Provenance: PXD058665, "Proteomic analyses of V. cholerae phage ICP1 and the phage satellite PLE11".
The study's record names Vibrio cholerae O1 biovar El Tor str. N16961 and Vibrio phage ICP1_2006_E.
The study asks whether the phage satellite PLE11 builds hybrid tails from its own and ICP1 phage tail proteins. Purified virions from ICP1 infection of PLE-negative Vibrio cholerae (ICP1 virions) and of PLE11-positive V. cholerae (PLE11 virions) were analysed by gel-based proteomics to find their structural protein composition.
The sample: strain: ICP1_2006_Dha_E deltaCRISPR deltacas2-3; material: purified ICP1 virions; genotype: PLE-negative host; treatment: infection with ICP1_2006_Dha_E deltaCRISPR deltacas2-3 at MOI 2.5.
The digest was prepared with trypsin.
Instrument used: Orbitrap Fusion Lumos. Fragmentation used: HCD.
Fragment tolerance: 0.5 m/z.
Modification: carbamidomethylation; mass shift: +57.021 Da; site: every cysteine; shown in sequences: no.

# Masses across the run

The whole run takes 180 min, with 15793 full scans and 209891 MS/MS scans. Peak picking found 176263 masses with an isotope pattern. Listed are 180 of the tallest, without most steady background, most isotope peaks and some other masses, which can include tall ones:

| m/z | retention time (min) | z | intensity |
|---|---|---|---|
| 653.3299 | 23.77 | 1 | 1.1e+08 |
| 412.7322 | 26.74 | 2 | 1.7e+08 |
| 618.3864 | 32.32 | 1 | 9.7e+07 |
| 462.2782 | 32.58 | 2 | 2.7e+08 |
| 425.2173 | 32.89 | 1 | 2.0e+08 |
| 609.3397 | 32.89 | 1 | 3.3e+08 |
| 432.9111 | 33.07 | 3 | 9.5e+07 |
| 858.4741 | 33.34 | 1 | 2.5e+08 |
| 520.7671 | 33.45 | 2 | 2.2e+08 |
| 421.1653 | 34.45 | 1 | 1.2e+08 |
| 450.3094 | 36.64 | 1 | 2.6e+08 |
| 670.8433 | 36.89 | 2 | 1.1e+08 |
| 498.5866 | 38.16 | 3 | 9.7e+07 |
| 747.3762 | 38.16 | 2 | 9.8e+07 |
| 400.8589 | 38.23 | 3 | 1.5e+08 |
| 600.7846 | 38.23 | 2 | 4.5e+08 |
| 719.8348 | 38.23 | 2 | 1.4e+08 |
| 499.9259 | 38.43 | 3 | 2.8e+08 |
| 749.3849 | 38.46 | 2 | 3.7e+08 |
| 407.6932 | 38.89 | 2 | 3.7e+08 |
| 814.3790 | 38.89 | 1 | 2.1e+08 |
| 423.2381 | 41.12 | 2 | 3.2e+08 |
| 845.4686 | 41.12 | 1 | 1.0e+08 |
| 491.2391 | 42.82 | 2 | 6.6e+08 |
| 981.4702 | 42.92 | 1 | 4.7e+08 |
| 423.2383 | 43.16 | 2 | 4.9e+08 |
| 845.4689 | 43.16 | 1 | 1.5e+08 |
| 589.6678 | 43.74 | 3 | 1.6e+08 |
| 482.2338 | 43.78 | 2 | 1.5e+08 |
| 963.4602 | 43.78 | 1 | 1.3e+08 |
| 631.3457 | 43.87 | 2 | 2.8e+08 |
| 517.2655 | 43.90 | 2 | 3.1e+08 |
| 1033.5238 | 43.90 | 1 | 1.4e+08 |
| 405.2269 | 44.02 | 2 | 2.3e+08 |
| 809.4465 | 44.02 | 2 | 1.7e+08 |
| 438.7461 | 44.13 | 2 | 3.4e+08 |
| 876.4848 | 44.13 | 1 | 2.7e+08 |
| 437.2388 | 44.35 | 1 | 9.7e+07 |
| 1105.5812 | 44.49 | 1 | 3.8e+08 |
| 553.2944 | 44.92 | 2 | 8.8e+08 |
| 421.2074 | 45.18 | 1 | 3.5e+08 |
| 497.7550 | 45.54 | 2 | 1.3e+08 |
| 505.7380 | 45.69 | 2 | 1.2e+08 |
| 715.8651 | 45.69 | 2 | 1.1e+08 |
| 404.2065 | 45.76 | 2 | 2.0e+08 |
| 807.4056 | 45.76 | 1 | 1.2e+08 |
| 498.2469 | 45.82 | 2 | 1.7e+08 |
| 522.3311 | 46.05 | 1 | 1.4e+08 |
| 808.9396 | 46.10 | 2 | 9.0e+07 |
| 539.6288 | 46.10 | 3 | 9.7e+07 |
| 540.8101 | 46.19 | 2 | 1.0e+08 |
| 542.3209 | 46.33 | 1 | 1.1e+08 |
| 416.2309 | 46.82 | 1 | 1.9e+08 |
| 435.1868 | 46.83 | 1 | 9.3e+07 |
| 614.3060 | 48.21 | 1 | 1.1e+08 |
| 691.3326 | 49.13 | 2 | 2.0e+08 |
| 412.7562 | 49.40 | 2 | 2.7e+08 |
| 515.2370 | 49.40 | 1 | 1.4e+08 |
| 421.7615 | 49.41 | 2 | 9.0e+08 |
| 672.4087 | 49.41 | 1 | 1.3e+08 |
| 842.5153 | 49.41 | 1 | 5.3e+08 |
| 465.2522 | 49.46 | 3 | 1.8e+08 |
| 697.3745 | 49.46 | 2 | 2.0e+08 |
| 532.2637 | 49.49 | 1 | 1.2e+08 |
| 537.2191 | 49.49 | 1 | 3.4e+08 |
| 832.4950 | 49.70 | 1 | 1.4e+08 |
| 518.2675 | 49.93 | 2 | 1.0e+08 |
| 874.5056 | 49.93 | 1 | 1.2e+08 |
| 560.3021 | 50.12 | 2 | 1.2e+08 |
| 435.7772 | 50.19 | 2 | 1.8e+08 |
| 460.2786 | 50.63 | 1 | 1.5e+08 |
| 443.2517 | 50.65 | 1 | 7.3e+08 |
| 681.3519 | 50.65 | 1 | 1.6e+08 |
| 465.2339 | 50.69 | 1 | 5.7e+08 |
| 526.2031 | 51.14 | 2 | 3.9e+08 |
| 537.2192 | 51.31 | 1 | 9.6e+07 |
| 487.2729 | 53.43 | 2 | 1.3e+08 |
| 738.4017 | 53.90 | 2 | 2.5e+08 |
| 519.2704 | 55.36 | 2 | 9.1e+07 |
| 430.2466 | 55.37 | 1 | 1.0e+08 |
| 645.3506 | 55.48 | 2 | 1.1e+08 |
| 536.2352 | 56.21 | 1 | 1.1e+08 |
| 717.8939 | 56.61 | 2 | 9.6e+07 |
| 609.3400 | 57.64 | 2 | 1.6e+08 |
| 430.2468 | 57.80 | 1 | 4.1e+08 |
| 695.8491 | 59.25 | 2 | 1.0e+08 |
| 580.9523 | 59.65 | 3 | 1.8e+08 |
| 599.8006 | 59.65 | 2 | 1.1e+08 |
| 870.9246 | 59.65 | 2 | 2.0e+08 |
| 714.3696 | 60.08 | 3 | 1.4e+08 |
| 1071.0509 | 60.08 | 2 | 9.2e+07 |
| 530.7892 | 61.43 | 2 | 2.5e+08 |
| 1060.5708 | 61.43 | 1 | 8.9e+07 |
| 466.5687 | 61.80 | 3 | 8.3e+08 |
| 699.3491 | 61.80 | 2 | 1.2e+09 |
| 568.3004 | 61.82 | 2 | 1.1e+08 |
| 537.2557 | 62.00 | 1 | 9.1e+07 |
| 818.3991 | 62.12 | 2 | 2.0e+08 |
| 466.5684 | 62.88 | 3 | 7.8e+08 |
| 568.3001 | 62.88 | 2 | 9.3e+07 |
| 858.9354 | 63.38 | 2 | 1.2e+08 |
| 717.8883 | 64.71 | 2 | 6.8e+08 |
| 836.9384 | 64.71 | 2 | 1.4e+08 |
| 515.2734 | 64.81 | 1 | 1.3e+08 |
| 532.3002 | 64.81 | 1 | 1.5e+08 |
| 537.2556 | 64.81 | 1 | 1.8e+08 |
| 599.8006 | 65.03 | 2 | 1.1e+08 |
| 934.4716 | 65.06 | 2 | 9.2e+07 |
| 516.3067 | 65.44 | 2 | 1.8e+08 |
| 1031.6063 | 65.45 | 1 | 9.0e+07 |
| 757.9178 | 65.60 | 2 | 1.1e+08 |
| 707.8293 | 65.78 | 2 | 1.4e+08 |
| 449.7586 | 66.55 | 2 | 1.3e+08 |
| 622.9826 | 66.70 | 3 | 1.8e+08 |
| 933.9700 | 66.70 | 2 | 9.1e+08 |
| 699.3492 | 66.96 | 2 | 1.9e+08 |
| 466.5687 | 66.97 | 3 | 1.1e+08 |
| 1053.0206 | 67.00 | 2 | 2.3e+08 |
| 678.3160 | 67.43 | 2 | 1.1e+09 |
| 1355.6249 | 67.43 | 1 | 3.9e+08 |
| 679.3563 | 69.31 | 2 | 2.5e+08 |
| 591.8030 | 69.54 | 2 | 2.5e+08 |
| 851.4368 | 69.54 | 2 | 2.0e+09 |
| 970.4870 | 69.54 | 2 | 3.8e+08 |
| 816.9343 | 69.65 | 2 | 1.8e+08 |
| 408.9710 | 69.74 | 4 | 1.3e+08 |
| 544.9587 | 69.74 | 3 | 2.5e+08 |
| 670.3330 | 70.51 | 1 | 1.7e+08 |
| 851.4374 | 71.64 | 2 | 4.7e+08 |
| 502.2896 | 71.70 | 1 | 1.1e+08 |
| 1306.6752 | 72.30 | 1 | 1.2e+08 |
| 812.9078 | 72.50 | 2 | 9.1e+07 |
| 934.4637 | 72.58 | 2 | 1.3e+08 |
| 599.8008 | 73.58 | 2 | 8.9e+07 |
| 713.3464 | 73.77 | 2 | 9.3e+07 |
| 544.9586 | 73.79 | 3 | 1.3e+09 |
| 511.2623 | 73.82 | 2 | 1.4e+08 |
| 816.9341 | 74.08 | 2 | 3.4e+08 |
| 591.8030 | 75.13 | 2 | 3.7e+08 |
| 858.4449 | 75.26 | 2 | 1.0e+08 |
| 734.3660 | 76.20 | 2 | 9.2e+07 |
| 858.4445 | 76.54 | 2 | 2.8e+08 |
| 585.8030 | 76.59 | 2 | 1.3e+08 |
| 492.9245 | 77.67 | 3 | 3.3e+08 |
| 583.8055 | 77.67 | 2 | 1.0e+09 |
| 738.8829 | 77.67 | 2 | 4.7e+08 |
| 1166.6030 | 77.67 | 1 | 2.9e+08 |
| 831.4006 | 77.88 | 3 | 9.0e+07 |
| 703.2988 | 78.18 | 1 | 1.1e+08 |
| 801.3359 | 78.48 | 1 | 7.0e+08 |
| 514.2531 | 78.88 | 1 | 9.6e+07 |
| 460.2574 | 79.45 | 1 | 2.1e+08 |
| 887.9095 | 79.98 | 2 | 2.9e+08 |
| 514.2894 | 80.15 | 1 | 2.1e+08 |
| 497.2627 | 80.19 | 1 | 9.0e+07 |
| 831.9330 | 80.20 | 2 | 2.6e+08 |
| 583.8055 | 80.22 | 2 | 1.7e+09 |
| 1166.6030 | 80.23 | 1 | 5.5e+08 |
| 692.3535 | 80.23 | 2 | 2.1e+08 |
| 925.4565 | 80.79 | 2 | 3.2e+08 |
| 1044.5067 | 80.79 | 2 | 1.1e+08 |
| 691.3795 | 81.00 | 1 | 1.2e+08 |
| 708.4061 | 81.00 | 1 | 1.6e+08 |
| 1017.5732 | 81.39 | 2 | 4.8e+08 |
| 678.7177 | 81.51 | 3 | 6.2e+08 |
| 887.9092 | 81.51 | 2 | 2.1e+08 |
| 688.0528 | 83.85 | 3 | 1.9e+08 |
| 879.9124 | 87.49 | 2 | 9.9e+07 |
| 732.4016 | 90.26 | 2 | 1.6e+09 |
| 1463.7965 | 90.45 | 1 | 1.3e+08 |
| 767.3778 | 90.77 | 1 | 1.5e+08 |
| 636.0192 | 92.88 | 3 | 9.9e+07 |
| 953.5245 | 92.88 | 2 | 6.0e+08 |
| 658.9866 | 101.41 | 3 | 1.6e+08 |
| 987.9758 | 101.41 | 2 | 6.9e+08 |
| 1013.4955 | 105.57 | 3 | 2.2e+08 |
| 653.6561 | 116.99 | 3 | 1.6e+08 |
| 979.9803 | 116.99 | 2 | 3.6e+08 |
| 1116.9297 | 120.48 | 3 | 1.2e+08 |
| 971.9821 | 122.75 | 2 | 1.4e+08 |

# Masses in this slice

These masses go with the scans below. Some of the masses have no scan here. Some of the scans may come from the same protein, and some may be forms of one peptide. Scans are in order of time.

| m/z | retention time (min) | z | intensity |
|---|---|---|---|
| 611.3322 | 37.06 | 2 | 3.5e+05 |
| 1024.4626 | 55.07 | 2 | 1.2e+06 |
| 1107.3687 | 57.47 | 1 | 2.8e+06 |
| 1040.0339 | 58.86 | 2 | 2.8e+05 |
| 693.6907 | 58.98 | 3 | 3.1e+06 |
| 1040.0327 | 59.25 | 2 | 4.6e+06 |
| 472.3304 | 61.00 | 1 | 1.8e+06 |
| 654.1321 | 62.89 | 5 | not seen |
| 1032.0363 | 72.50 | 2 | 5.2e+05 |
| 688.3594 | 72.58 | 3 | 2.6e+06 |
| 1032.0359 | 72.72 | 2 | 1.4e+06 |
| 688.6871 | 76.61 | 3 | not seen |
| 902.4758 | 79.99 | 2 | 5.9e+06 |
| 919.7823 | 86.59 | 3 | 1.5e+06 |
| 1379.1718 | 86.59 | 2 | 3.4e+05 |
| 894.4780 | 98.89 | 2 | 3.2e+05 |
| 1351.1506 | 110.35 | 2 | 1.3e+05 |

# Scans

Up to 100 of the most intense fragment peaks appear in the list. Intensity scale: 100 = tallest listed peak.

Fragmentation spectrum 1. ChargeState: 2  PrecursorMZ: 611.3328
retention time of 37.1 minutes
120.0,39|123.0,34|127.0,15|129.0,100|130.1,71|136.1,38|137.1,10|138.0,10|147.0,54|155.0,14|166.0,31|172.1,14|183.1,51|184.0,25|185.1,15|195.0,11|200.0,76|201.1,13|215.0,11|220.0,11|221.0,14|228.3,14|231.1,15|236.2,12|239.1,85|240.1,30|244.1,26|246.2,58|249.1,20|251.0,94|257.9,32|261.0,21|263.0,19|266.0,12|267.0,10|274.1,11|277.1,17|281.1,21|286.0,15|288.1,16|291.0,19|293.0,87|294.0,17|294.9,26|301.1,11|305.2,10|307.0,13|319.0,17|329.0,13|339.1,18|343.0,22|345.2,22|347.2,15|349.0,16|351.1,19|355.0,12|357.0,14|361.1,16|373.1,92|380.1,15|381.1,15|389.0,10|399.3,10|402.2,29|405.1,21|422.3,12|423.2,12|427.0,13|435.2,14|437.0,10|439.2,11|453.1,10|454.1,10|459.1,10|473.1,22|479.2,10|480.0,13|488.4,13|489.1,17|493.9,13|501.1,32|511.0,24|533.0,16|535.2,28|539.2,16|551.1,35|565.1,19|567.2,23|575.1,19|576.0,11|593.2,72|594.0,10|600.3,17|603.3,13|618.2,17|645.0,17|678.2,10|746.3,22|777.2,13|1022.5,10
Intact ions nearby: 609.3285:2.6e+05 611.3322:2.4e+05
Matched peaks: {"y1": 147.0, "y2": 246.2, "y3": 345.2, "y4": 402.2, "y5": 489.1, "y6": 618.2, "y7": 746.3, "y9": 1022.5, "b2": 200.0, "b3": 347.2, "y1-H2O": 129.0, "b2-NH3": 183.1, "b3-H2O": 329.0, "b4-NH3": 459.1, "a2": 172.1, "a3": 319.0, "immonium F": 120.0}
Peptide: AQFEKESGVVK
Confidence: firm
From: Peptidyl-prolyl cis-trans isomerase (VC_0354, Q9KV04, Vibrio cholerae)

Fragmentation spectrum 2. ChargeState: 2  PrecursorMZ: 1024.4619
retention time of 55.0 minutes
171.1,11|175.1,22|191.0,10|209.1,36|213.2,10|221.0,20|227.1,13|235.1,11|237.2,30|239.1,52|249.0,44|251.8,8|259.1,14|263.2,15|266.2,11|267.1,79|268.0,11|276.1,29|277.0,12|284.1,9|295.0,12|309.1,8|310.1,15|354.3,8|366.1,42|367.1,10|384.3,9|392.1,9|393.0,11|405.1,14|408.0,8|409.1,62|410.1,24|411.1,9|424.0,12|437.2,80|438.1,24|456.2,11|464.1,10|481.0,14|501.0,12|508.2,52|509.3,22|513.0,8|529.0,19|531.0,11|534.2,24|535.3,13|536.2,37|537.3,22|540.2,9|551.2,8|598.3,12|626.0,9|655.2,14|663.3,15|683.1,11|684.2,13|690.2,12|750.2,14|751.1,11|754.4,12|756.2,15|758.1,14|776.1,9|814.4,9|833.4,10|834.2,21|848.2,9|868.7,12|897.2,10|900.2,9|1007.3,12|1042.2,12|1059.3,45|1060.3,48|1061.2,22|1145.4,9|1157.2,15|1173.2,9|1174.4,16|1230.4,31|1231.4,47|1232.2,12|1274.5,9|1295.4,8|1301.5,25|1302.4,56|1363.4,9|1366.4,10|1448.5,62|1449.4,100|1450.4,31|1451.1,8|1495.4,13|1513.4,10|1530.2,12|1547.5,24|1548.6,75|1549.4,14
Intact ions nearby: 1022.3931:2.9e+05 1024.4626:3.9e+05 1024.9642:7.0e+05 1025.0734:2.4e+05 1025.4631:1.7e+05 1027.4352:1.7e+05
Matched peaks: {"y1": 175.1, "y2": 276.1, "y3": 405.1, "y4": 534.2, "y5": 663.3, "y6": 750.2, "y7": 897.2, "b2": 171.1, "b4": 437.2, "b5": 536.2, "b7": 754.4, "a4": 409.1, "a5": 508.2, "a6": 655.2, "b4 iso1": 438.1}
Peptide: GIEHVFAGNPEM[Oxidation]SEEETR
Confidence: good
From: Peptidyl-prolyl cis-trans isomerase (VC_0354, Q9KV04, Vibrio cholerae)

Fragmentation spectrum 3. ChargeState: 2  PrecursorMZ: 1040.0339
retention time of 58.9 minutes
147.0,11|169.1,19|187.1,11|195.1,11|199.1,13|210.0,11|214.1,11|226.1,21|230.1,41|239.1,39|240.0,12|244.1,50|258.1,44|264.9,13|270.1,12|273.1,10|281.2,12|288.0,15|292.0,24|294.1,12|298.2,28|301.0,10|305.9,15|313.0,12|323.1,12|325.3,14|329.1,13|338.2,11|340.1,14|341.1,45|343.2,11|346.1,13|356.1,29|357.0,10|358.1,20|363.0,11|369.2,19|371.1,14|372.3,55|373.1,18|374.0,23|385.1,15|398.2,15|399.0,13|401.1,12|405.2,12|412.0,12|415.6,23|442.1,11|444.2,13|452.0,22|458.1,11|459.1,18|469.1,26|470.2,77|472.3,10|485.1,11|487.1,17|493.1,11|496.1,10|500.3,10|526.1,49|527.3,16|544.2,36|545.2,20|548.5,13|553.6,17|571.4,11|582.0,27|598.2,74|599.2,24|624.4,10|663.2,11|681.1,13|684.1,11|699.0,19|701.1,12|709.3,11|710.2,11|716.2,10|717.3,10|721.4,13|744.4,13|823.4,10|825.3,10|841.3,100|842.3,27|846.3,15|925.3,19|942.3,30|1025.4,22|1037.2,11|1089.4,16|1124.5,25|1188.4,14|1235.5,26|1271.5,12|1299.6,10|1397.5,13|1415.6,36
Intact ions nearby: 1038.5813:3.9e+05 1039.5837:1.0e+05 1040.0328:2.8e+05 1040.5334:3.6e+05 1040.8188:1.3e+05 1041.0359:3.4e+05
Matched peaks: {"y1": 147.0, "y2": 244.1, "y3": 372.3, "y5": 544.2, "y7": 744.4, "y8": 841.3, "y9": 942.3, "y10": 1089.4, "y11": 1188.4, "b2": 230.1, "b4": 374.0, "b4-H2O": 356.1, "b5-H2O": 469.1, "a4": 346.1, "a5": 459.1, "b5-NH3 or y4-NH3": 470.2, "y4 or b5": 487.1, "y3 iso1": 373.1, "y8 iso1": 842.3}
Peptide: TQSGLLYQVM[Oxidation]TPAEGDKPK
Confidence: firm
From: Peptidyl-prolyl cis-trans isomerase (VC_0354, Q9KV04, Vibrio cholerae)

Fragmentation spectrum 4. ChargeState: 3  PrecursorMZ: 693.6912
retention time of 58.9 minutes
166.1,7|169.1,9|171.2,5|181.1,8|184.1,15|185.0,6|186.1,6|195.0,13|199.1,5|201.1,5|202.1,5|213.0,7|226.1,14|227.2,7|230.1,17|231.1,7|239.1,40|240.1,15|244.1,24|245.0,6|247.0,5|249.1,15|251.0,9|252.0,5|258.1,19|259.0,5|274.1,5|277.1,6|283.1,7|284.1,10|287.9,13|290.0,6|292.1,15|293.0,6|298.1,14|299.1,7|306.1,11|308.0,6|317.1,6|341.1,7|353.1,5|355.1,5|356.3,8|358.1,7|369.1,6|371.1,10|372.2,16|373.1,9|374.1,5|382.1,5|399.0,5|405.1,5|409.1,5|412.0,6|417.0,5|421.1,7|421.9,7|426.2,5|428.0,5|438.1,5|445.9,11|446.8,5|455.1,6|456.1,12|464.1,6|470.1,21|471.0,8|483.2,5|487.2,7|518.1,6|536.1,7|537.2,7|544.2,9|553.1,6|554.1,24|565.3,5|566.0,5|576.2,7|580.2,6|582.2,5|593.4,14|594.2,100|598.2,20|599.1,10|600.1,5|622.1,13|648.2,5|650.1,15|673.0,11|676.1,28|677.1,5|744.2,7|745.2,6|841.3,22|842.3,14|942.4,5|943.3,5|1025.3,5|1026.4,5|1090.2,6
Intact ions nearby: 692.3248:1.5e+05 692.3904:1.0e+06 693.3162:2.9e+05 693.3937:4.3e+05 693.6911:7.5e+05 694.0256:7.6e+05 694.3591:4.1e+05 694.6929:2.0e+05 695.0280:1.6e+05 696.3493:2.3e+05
Same neutral mass as scan 3, at another charge and at about the same time. Recurring here: scan 3's b2, y2, y3, y5, y7, y8 and y9.
Matched peaks: {"y2": 244.1, "y3": 372.2, "y5": 544.2, "y7": 744.2, "y8": 841.3, "y9": 942.4, "b2": 230.1, "b3": 317.1, "y2-H2O": 226.1, "y8 iso1": 842.3}
Peptide: TQSGLLYQVM[Oxidation]TPAEGDKPK
Confidence: firm
From: Peptidyl-prolyl cis-trans isomerase (VC_0354, Q9KV04, Vibrio cholerae)

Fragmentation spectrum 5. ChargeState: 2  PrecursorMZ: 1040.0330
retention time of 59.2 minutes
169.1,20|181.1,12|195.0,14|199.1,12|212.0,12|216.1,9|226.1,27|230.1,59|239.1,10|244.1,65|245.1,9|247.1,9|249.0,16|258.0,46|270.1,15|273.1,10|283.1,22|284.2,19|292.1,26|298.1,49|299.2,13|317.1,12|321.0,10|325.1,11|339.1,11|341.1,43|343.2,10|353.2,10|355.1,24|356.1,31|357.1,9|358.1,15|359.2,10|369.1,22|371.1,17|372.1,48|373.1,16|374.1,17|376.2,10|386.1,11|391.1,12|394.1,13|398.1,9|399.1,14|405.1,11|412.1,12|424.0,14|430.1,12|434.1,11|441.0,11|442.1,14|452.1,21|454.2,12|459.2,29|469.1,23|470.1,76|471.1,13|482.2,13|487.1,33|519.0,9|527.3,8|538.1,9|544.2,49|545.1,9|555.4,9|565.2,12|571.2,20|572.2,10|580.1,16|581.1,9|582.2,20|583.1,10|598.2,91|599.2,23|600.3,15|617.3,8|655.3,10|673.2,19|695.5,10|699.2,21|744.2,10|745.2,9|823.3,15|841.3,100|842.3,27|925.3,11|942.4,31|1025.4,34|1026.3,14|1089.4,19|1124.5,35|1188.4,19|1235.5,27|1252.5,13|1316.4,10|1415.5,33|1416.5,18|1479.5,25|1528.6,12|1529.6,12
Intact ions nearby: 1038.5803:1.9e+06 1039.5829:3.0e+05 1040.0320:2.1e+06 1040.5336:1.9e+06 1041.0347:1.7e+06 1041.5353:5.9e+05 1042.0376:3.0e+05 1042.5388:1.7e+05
Same neutral mass as scan 4, at another charge and at about the same time. The peaks in common include that scan's b2, b3, y2, y3, y5, y7, y8 and y9.
Matched peaks: {"y2": 244.1, "y3": 372.1, "y5": 544.2, "y6": 673.2, "y7": 744.2, "y8": 841.3, "y9": 942.4, "y10": 1089.4, "y11": 1188.4, "y12": 1316.4, "y13": 1479.5, "b2": 230.1, "b3": 317.1, "b4": 374.1, "y2-H2O": 226.1, "y6-H2O": 655.3, "y8-H2O": 823.3, "b2-H2O": 212.0, "b4-H2O": 356.1, "b5-H2O": 469.1, "b5-NH3": 470.1, "b6-H2O": 582.2, "a5": 459.2, "y4 or b5": 487.1, "y9-NH3 or y17²⁺": 925.3, "y3 iso1": 373.1, "b5-NH3 iso1": 471.1, "y5 iso1": 545.1, "y8 iso1": 842.3}
Peptide: TQSGLLYQVM[Oxidation]TPAEGDKPK
Confidence: firm
From: Peptidyl-prolyl cis-trans isomerase (VC_0354, Q9KV04, Vibrio cholerae)

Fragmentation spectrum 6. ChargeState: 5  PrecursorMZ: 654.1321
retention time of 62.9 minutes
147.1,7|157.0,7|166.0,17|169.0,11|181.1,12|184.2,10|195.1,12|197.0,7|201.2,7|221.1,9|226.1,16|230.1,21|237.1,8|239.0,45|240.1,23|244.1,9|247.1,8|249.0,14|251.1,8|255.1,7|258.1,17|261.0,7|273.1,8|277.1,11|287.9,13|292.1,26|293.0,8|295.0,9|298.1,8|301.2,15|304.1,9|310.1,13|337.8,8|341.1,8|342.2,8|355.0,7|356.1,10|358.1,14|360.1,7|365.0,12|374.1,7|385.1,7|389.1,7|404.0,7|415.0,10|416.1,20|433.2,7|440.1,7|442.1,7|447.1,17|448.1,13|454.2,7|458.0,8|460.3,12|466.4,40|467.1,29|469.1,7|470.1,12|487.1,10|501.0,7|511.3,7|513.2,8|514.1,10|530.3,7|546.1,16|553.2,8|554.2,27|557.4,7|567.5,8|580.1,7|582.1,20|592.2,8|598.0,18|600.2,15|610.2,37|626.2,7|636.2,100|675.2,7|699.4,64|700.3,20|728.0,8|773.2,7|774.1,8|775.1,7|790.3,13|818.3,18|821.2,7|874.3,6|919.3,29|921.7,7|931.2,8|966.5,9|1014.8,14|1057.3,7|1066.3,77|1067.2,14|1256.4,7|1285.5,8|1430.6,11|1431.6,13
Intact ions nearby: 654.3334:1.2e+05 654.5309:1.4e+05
Matched peaks: {"y1": 147.1, "y2": 310.1, "y3": 447.1, "y4": 546.1, "y5²⁺": 337.8, "y6": 773.2, "y12": 1430.6, "y18²⁺": 1014.8, "b2": 230.1, "b4": 374.1, "b5": 487.1, "b6": 600.2, "y2-H2O": 292.1, "b4-H2O": 356.1, "b5-H2O": 469.1, "b5-NH3": 470.1, "b6-H2O": 582.1}
Peptide: TQSGLLYQVM[Oxidation]TPAEGDKPKDTDTVQVHYK isolated at M+1
Confidence: fair
Alternative assignments: TQSGLLYQVM[Oxidation]TPAEGDKPKDTDTVQ[Deamidated]VHYK (speculative)
The extra dalton could be deamidation or an isotope peak.
From: Peptidyl-prolyl cis-trans isomerase (VC_0354, Q9KV04, Vibrio cholerae)

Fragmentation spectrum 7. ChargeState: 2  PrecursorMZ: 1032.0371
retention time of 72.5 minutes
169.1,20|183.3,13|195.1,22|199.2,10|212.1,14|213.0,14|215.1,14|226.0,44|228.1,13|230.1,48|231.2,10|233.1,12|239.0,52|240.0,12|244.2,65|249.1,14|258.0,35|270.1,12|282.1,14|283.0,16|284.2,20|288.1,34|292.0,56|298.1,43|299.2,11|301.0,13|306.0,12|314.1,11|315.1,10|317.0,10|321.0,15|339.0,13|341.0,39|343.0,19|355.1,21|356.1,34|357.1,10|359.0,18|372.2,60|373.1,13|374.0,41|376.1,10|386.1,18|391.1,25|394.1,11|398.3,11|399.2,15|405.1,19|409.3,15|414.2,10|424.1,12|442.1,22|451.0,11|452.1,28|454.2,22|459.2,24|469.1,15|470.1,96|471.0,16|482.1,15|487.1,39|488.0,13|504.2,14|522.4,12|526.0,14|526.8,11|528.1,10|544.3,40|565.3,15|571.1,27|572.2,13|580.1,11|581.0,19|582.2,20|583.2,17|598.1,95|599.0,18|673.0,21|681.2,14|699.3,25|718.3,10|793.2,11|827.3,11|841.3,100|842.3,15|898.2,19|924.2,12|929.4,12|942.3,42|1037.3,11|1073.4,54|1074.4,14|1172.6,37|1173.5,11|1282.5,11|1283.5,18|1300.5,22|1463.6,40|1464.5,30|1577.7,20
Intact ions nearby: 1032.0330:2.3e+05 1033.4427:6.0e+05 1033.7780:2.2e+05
Compared with scan 5, the neutral mass is about 15.99 Da lighter. Shared peaks include scan 5's b3, b4, y2, y3, y5, y6, y8 and y9. Shifted by that mass: that scan's y10 to 1073.4, y11 to 1172.6, y12 to 1300.5, y13 to 1463.6.
Matched peaks: {"y2": 244.2, "y3": 372.2, "y5": 544.3, "y6": 673.0, "y8": 841.3, "y9": 942.3, "y10": 1073.4, "y11": 1172.6, "y12": 1300.5, "y13": 1463.6, "b2": 230.1, "b3": 317.0, "b4": 374.0, "y2-H2O": 226.0, "y3-NH3": 355.1, "y12-H2O": 1282.5, "y12-NH3": 1283.5, "b2-H2O": 212.1, "b2-NH3": 213.0, "b4-H2O": 356.1, "b6-H2O": 582.2, "a5": 459.2, "b5-H2O or y4-H2O": 469.1, "b5-NH3 or y4-NH3": 470.1, "y4 or b5": 487.1, "y3 iso1": 373.1, "y8 iso1": 842.3, "y10 iso1": 1074.4, "y11 iso1": 1173.5, "y13 iso1": 1464.5}
Peptide: TQSGLLYQVMTPAEGDKPK
Confidence: firm
From: Peptidyl-prolyl cis-trans isomerase (VC_0354, Q9KV04, Vibrio cholerae)

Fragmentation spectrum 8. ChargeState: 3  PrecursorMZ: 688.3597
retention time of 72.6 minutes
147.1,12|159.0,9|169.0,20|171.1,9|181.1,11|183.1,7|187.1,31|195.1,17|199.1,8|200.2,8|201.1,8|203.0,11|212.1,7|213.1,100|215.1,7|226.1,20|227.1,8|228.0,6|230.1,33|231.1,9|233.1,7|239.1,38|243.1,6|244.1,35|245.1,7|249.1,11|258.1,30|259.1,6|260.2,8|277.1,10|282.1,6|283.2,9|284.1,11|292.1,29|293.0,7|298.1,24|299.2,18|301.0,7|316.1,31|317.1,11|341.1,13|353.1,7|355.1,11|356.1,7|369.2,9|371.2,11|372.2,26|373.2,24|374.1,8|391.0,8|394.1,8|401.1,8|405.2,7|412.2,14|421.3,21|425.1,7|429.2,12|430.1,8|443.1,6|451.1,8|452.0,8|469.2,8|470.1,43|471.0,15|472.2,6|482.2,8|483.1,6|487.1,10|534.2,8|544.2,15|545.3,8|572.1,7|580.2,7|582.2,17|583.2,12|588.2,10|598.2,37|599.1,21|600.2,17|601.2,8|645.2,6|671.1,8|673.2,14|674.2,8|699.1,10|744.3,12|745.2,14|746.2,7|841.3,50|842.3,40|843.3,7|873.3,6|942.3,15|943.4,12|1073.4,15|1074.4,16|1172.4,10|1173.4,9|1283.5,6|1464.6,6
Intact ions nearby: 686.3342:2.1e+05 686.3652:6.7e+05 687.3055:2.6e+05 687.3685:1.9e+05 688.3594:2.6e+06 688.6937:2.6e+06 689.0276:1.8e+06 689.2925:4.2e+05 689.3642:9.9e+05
Same neutral mass as scan 7, in a different charge state and at about the same time. Recurring here: scan 7's y2, y3, y5, y6, y8, y9, y10 and y11.
Matched peaks: {"y1": 147.1, "y2": 244.1, "y3": 372.2, "y3²⁺": 187.1, "y5": 544.2, "y6": 673.2, "y7": 744.3, "y8": 841.3, "y8²⁺": 421.3, "y9": 942.3, "y10": 1073.4, "y11": 1172.4, "b2": 230.1, "y2-H2O": 226.1, "y3-NH3": 355.1, "y12-NH3": 1283.5, "b2-H2O": 212.1, "b2-NH3": 213.1, "b6-H2O": 582.2, "b7-H2O": 745.2, "b8-H2O": 873.3, "b5-NH3 or y4-NH3": 470.1, "y4 or b5": 487.1, "y6 iso1": 674.2, "y11 iso1": 1173.4}
Peptide: TQSGLLYQVMTPAEGDKPK
Confidence: good
From: Peptidyl-prolyl cis-trans isomerase (VC_0354, Q9KV04, Vibrio cholerae)

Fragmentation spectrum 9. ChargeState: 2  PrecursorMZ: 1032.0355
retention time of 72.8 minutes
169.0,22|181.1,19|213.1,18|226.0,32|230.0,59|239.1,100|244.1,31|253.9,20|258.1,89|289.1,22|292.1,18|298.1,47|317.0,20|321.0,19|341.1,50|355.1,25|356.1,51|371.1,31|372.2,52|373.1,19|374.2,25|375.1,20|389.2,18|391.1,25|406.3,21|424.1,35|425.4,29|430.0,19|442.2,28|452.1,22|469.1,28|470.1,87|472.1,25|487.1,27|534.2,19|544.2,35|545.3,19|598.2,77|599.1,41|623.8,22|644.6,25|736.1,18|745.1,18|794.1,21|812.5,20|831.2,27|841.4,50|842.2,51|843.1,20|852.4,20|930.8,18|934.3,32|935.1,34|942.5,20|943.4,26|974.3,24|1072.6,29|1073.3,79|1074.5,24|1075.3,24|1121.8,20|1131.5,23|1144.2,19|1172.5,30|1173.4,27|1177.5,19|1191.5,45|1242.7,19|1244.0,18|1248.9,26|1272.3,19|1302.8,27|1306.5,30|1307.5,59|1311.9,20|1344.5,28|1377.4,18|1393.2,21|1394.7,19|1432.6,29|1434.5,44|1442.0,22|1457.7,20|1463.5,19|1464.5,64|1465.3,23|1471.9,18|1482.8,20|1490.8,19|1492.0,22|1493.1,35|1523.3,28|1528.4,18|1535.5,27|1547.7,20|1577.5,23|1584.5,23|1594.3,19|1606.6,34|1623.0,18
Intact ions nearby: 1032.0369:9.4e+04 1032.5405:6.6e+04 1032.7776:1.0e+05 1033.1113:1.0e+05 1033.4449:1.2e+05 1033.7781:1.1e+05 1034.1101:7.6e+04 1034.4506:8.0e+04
The same neutral mass as scan 8, at another charge and at about the same time. Shared peaks include scan 8's b2, y2, y3, y5, y8, y9, y10 and y11.
Matched peaks: {"y2": 244.1, "y3": 372.2, "y5": 544.2, "y8": 841.4, "y9": 942.5, "y10": 1073.3, "y11": 1172.5, "b2": 230.0, "b3": 317.0, "b4": 374.2, "y2-H2O": 226.0, "b2-NH3": 213.1, "b4-H2O": 356.1, "b5-H2O": 469.1, "b5-NH3": 470.1, "a3": 289.1, "y4 or b5": 487.1, "y3 iso1": 373.1, "y11 iso1": 1173.4}
Peptide: TQSGLLYQVMTPAEGDKPK
Confidence: firm
From: Peptidyl-prolyl cis-trans isomerase (VC_0354, Q9KV04, Vibrio cholerae)

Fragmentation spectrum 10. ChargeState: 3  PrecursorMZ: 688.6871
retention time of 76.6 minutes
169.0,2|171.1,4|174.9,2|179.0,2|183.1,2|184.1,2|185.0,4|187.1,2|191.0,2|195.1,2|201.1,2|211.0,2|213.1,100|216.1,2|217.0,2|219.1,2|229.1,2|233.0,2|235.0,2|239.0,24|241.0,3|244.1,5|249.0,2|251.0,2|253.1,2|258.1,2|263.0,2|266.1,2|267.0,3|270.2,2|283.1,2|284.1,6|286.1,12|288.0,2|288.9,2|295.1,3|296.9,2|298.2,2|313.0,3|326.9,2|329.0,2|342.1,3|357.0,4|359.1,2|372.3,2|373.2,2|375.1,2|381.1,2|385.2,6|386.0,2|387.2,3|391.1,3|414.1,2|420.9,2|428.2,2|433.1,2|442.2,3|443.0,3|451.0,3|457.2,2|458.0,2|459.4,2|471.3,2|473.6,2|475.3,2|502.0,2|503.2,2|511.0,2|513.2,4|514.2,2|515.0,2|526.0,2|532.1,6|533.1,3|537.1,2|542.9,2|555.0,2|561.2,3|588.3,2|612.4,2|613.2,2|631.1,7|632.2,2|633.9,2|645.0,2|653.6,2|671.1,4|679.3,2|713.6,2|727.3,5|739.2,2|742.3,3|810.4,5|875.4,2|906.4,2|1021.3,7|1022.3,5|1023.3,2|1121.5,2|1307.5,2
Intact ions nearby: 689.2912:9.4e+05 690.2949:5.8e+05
Matched peaks: none made
Peptide: no peptide assigned

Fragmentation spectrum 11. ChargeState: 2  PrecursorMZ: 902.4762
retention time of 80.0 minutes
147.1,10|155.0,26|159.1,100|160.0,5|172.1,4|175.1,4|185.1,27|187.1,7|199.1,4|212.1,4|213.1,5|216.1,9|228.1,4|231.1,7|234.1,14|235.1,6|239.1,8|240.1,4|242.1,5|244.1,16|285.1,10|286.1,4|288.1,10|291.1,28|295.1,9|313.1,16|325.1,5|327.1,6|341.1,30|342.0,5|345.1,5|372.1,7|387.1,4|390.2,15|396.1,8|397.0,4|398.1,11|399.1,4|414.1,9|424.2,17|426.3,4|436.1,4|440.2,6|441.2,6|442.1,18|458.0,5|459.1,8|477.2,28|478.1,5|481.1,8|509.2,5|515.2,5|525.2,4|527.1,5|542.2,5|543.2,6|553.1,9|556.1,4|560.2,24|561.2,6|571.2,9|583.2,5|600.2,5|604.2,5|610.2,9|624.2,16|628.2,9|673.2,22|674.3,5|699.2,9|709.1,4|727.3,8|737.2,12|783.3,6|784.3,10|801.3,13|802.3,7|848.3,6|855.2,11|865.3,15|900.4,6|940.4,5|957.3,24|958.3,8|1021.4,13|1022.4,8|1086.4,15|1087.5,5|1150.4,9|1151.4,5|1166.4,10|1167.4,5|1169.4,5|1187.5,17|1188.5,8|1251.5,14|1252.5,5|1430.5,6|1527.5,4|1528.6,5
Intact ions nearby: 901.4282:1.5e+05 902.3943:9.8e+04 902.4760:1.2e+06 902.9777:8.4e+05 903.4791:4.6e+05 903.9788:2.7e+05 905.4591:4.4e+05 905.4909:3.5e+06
Matched peaks: {"y1": 147.1, "y2": 234.1, "y3": 291.1, "y4": 390.2, "y5": 477.2, "y6": 624.2, "y7": 737.2, "y8": 865.3, "y10": 1021.4, "y11": 1150.4, "y12": 1251.5, "b2": 213.1, "b5": 553.1, "b7": 783.3, "y4-H2O": 372.1, "y5-H2O": 459.1, "y8-NH3": 848.3, "y8-H2O²⁺": 424.2, "a2": 185.1, "a5": 525.2, "immonium W": 159.1, "y5 iso1": 478.1, "y10 iso1": 1022.4, "y11 iso1": 1151.4, "y12 iso1": 1252.5}
Peptide: VIPGWTEGVQLM[Oxidation]SVGSK
Confidence: firm
From: Peptidyl-prolyl cis-trans isomerase (VC_0354, Q9KV04, Vibrio cholerae)

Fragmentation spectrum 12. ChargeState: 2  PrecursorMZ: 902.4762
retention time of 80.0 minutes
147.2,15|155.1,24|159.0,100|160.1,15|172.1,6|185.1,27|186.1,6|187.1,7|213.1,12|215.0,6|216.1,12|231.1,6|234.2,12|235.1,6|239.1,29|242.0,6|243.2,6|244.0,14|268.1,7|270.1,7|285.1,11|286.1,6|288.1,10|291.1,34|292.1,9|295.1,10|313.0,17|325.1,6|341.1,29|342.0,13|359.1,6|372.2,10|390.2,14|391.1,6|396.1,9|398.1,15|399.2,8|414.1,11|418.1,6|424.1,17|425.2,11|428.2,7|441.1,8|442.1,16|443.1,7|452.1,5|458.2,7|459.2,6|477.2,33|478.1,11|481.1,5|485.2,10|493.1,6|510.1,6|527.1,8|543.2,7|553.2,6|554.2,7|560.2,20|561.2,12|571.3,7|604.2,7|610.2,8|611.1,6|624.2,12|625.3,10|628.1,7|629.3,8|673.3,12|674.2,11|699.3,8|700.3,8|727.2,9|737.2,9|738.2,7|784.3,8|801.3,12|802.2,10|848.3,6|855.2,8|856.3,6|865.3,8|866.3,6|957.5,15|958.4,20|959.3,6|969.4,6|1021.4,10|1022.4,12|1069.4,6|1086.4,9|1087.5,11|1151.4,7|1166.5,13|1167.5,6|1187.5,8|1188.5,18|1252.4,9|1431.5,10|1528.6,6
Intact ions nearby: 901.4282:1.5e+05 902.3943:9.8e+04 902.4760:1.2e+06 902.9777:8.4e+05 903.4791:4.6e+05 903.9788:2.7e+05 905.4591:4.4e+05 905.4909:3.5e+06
Same precursor as scan 11 and at about the same time. Shared peaks include that scan's y2, y3, y4, y5, y6, y7, y8 and y10.
Matched peaks: {"y1": 147.2, "y2": 234.2, "y3": 291.1, "y4": 390.2, "y5": 477.2, "y6": 624.2, "y7": 737.2, "y8": 865.3, "y10": 1021.4, "b2": 213.1, "b5": 553.2, "y2-H2O": 216.1, "y4-H2O": 372.2, "y8-NH3": 848.3, "a2": 185.1, "immonium W": 159.0, "y5 iso1": 478.1}
Peptide: VIPGWTEGVQLM[Oxidation]SVGSK
Confidence: firm
From: Peptidyl-prolyl cis-trans isomerase (VC_0354, Q9KV04, Vibrio cholerae)

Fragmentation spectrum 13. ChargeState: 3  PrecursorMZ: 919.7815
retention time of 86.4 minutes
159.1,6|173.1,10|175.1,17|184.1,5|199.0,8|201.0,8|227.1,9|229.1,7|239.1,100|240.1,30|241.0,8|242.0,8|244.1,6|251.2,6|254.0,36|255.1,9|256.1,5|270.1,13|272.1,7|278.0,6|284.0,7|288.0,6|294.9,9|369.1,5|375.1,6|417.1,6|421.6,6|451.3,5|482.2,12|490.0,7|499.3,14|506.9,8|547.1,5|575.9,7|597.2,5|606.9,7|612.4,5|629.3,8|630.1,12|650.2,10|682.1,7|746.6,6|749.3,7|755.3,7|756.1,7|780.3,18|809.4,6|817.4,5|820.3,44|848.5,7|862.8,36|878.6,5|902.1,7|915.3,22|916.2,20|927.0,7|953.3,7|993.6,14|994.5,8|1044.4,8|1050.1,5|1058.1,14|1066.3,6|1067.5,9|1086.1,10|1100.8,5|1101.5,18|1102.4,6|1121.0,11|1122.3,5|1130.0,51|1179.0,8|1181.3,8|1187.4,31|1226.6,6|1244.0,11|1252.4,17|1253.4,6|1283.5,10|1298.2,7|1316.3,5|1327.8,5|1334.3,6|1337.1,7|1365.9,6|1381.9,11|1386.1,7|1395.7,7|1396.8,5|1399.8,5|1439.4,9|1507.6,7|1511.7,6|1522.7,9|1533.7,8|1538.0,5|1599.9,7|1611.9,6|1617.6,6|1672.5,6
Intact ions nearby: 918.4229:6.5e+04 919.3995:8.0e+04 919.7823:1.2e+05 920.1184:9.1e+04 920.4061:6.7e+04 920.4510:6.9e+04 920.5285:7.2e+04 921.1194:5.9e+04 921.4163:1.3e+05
Matched peaks: {"y1": 175.1, "y4": 499.3, "y8": 915.3, "y9": 1044.4, "y10": 1101.5, "y15²⁺": 862.8, "y17²⁺": 993.6, "y21²⁺": 1187.4, "y22²⁺": 1244.0, "b2": 159.1, "b3": 272.1, "b3-H2O": 254.0, "b8-NH3": 755.3, "a3": 244.1, "b5-H2O or y4-NH3": 482.2, "y5-NH3 or y11²⁺": 629.3, "b15-H2O²⁺ or b15-NH3²⁺": 820.3, "b21²⁺ or y20²⁺": 1130.0, "b24-NH3²⁺ or b24-H2O²⁺": 1283.5, "y10 iso1": 1102.4}
Peptide: GTLIDGSQFDSSYERGEPATFPLNR
Confidence: firm
From: Peptidyl-prolyl cis-trans isomerase (VC_0354, Q9KV04, Vibrio cholerae)

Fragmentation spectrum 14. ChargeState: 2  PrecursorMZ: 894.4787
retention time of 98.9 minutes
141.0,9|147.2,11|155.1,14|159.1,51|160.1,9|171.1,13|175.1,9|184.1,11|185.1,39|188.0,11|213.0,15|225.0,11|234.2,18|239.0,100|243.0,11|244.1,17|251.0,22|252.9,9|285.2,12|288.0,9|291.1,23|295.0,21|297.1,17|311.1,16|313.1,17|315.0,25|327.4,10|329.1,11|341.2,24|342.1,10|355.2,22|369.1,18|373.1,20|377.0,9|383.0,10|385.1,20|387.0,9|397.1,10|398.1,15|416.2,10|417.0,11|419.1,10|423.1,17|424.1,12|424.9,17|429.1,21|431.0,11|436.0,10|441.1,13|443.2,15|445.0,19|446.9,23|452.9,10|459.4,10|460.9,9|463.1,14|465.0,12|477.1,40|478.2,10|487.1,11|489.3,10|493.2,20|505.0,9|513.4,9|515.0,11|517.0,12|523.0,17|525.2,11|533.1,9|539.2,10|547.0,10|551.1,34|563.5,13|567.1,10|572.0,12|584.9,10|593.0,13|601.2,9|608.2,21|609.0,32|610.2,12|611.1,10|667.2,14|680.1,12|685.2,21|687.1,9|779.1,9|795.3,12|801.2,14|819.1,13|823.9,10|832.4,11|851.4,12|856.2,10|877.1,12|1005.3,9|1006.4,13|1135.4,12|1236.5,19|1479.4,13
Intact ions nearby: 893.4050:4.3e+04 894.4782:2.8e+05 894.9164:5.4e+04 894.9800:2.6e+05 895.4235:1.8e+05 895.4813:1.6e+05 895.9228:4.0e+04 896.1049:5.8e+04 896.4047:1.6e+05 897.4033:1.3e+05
Relative to scan 11, the neutral mass is about 15.99 Da lighter. The peaks in common include that scan's b2, y1, y2, y3 and y5. Shifted by that mass: scan 11's y6 to 608.2.
Matched peaks: {"y1": 147.2, "y2": 234.2, "y3": 291.1, "y5": 477.1, "y6": 608.2, "b2": 213.0, "a2": 185.1, "a5": 525.2, "immonium W": 159.1, "y5 iso1": 478.2}
Peptide: VIPGWTEGVQLMSVGSK
Confidence: firm
From: Peptidyl-prolyl cis-trans isomerase (VC_0354, Q9KV04, Vibrio cholerae)

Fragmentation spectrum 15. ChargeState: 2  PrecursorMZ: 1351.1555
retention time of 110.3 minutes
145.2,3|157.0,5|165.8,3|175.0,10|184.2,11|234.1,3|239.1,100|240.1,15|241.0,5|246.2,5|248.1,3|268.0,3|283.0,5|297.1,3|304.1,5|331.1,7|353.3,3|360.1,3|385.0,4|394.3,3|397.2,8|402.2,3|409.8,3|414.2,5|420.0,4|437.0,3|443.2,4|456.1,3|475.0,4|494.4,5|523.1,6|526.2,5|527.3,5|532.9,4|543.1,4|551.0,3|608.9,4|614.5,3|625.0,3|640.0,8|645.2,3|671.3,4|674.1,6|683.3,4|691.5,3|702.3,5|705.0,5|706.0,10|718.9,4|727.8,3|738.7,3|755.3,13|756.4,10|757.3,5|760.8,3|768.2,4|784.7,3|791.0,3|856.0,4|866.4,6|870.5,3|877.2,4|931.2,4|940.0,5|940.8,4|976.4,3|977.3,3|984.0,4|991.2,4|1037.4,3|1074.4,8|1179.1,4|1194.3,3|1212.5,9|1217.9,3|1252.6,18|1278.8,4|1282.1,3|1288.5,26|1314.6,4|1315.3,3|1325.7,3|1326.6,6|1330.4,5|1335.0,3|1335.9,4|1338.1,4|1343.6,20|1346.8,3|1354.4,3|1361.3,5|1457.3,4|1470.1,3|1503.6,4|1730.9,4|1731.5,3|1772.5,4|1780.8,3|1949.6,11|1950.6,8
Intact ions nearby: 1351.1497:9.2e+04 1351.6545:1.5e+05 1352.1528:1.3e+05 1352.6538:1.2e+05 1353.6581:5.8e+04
Matched peaks: none made
Peptide: none found

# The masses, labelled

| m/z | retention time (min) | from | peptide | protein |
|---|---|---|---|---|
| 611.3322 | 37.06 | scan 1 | AQFEKESGVVK | Peptidyl-prolyl cis-trans isomerase (Q9KV04) |
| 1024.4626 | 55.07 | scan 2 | GIEHVFAGNPEM[Oxidation]SEEETR | Peptidyl-prolyl cis-trans isomerase (Q9KV04) |
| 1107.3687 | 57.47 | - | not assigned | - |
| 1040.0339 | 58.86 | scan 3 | TQSGLLYQVM[Oxidation]TPAEGDKPK | Peptidyl-prolyl cis-trans isomerase (Q9KV04) |
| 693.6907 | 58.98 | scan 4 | TQSGLLYQVM[Oxidation]TPAEGDKPK | Peptidyl-prolyl cis-trans isomerase (Q9KV04) |
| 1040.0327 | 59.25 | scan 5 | TQSGLLYQVM[Oxidation]TPAEGDKPK | Peptidyl-prolyl cis-trans isomerase (Q9KV04) |
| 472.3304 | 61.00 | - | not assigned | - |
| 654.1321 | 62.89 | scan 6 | TQSGLLYQVM[Oxidation]TPAEGDKPKDTDTVQVHYK isolated at M+1 (uncertain) | Peptidyl-prolyl cis-trans isomerase (Q9KV04) |
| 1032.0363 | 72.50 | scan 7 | TQSGLLYQVMTPAEGDKPK | Peptidyl-prolyl cis-trans isomerase (Q9KV04) |
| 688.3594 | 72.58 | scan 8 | TQSGLLYQVMTPAEGDKPK | Peptidyl-prolyl cis-trans isomerase (Q9KV04) |
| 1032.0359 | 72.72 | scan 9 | TQSGLLYQVMTPAEGDKPK | Peptidyl-prolyl cis-trans isomerase (Q9KV04) |
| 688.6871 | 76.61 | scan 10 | not assigned | - |
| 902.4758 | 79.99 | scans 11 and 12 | VIPGWTEGVQLM[Oxidation]SVGSK | Peptidyl-prolyl cis-trans isomerase (Q9KV04) |
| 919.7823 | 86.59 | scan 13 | GTLIDGSQFDSSYERGEPATFPLNR | Peptidyl-prolyl cis-trans isomerase (Q9KV04) |
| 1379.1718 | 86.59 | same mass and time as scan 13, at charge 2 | GTLIDGSQFDSSYERGEPATFPLNR | Peptidyl-prolyl cis-trans isomerase (Q9KV04) |
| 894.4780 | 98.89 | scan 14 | VIPGWTEGVQLMSVGSK | Peptidyl-prolyl cis-trans isomerase (Q9KV04) |
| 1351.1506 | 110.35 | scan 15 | not assigned | - |

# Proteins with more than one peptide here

- Scans 1, 2, 3, 4, 5, 6, 7, 8, 9, 11, 12, 13 and 14: 6 peptides of Peptidyl-prolyl cis-trans isomerase (VC_0354, Q9KV04, Vibrio cholerae). These scans cover residues 85-102 and 136-217 of its 259 residues.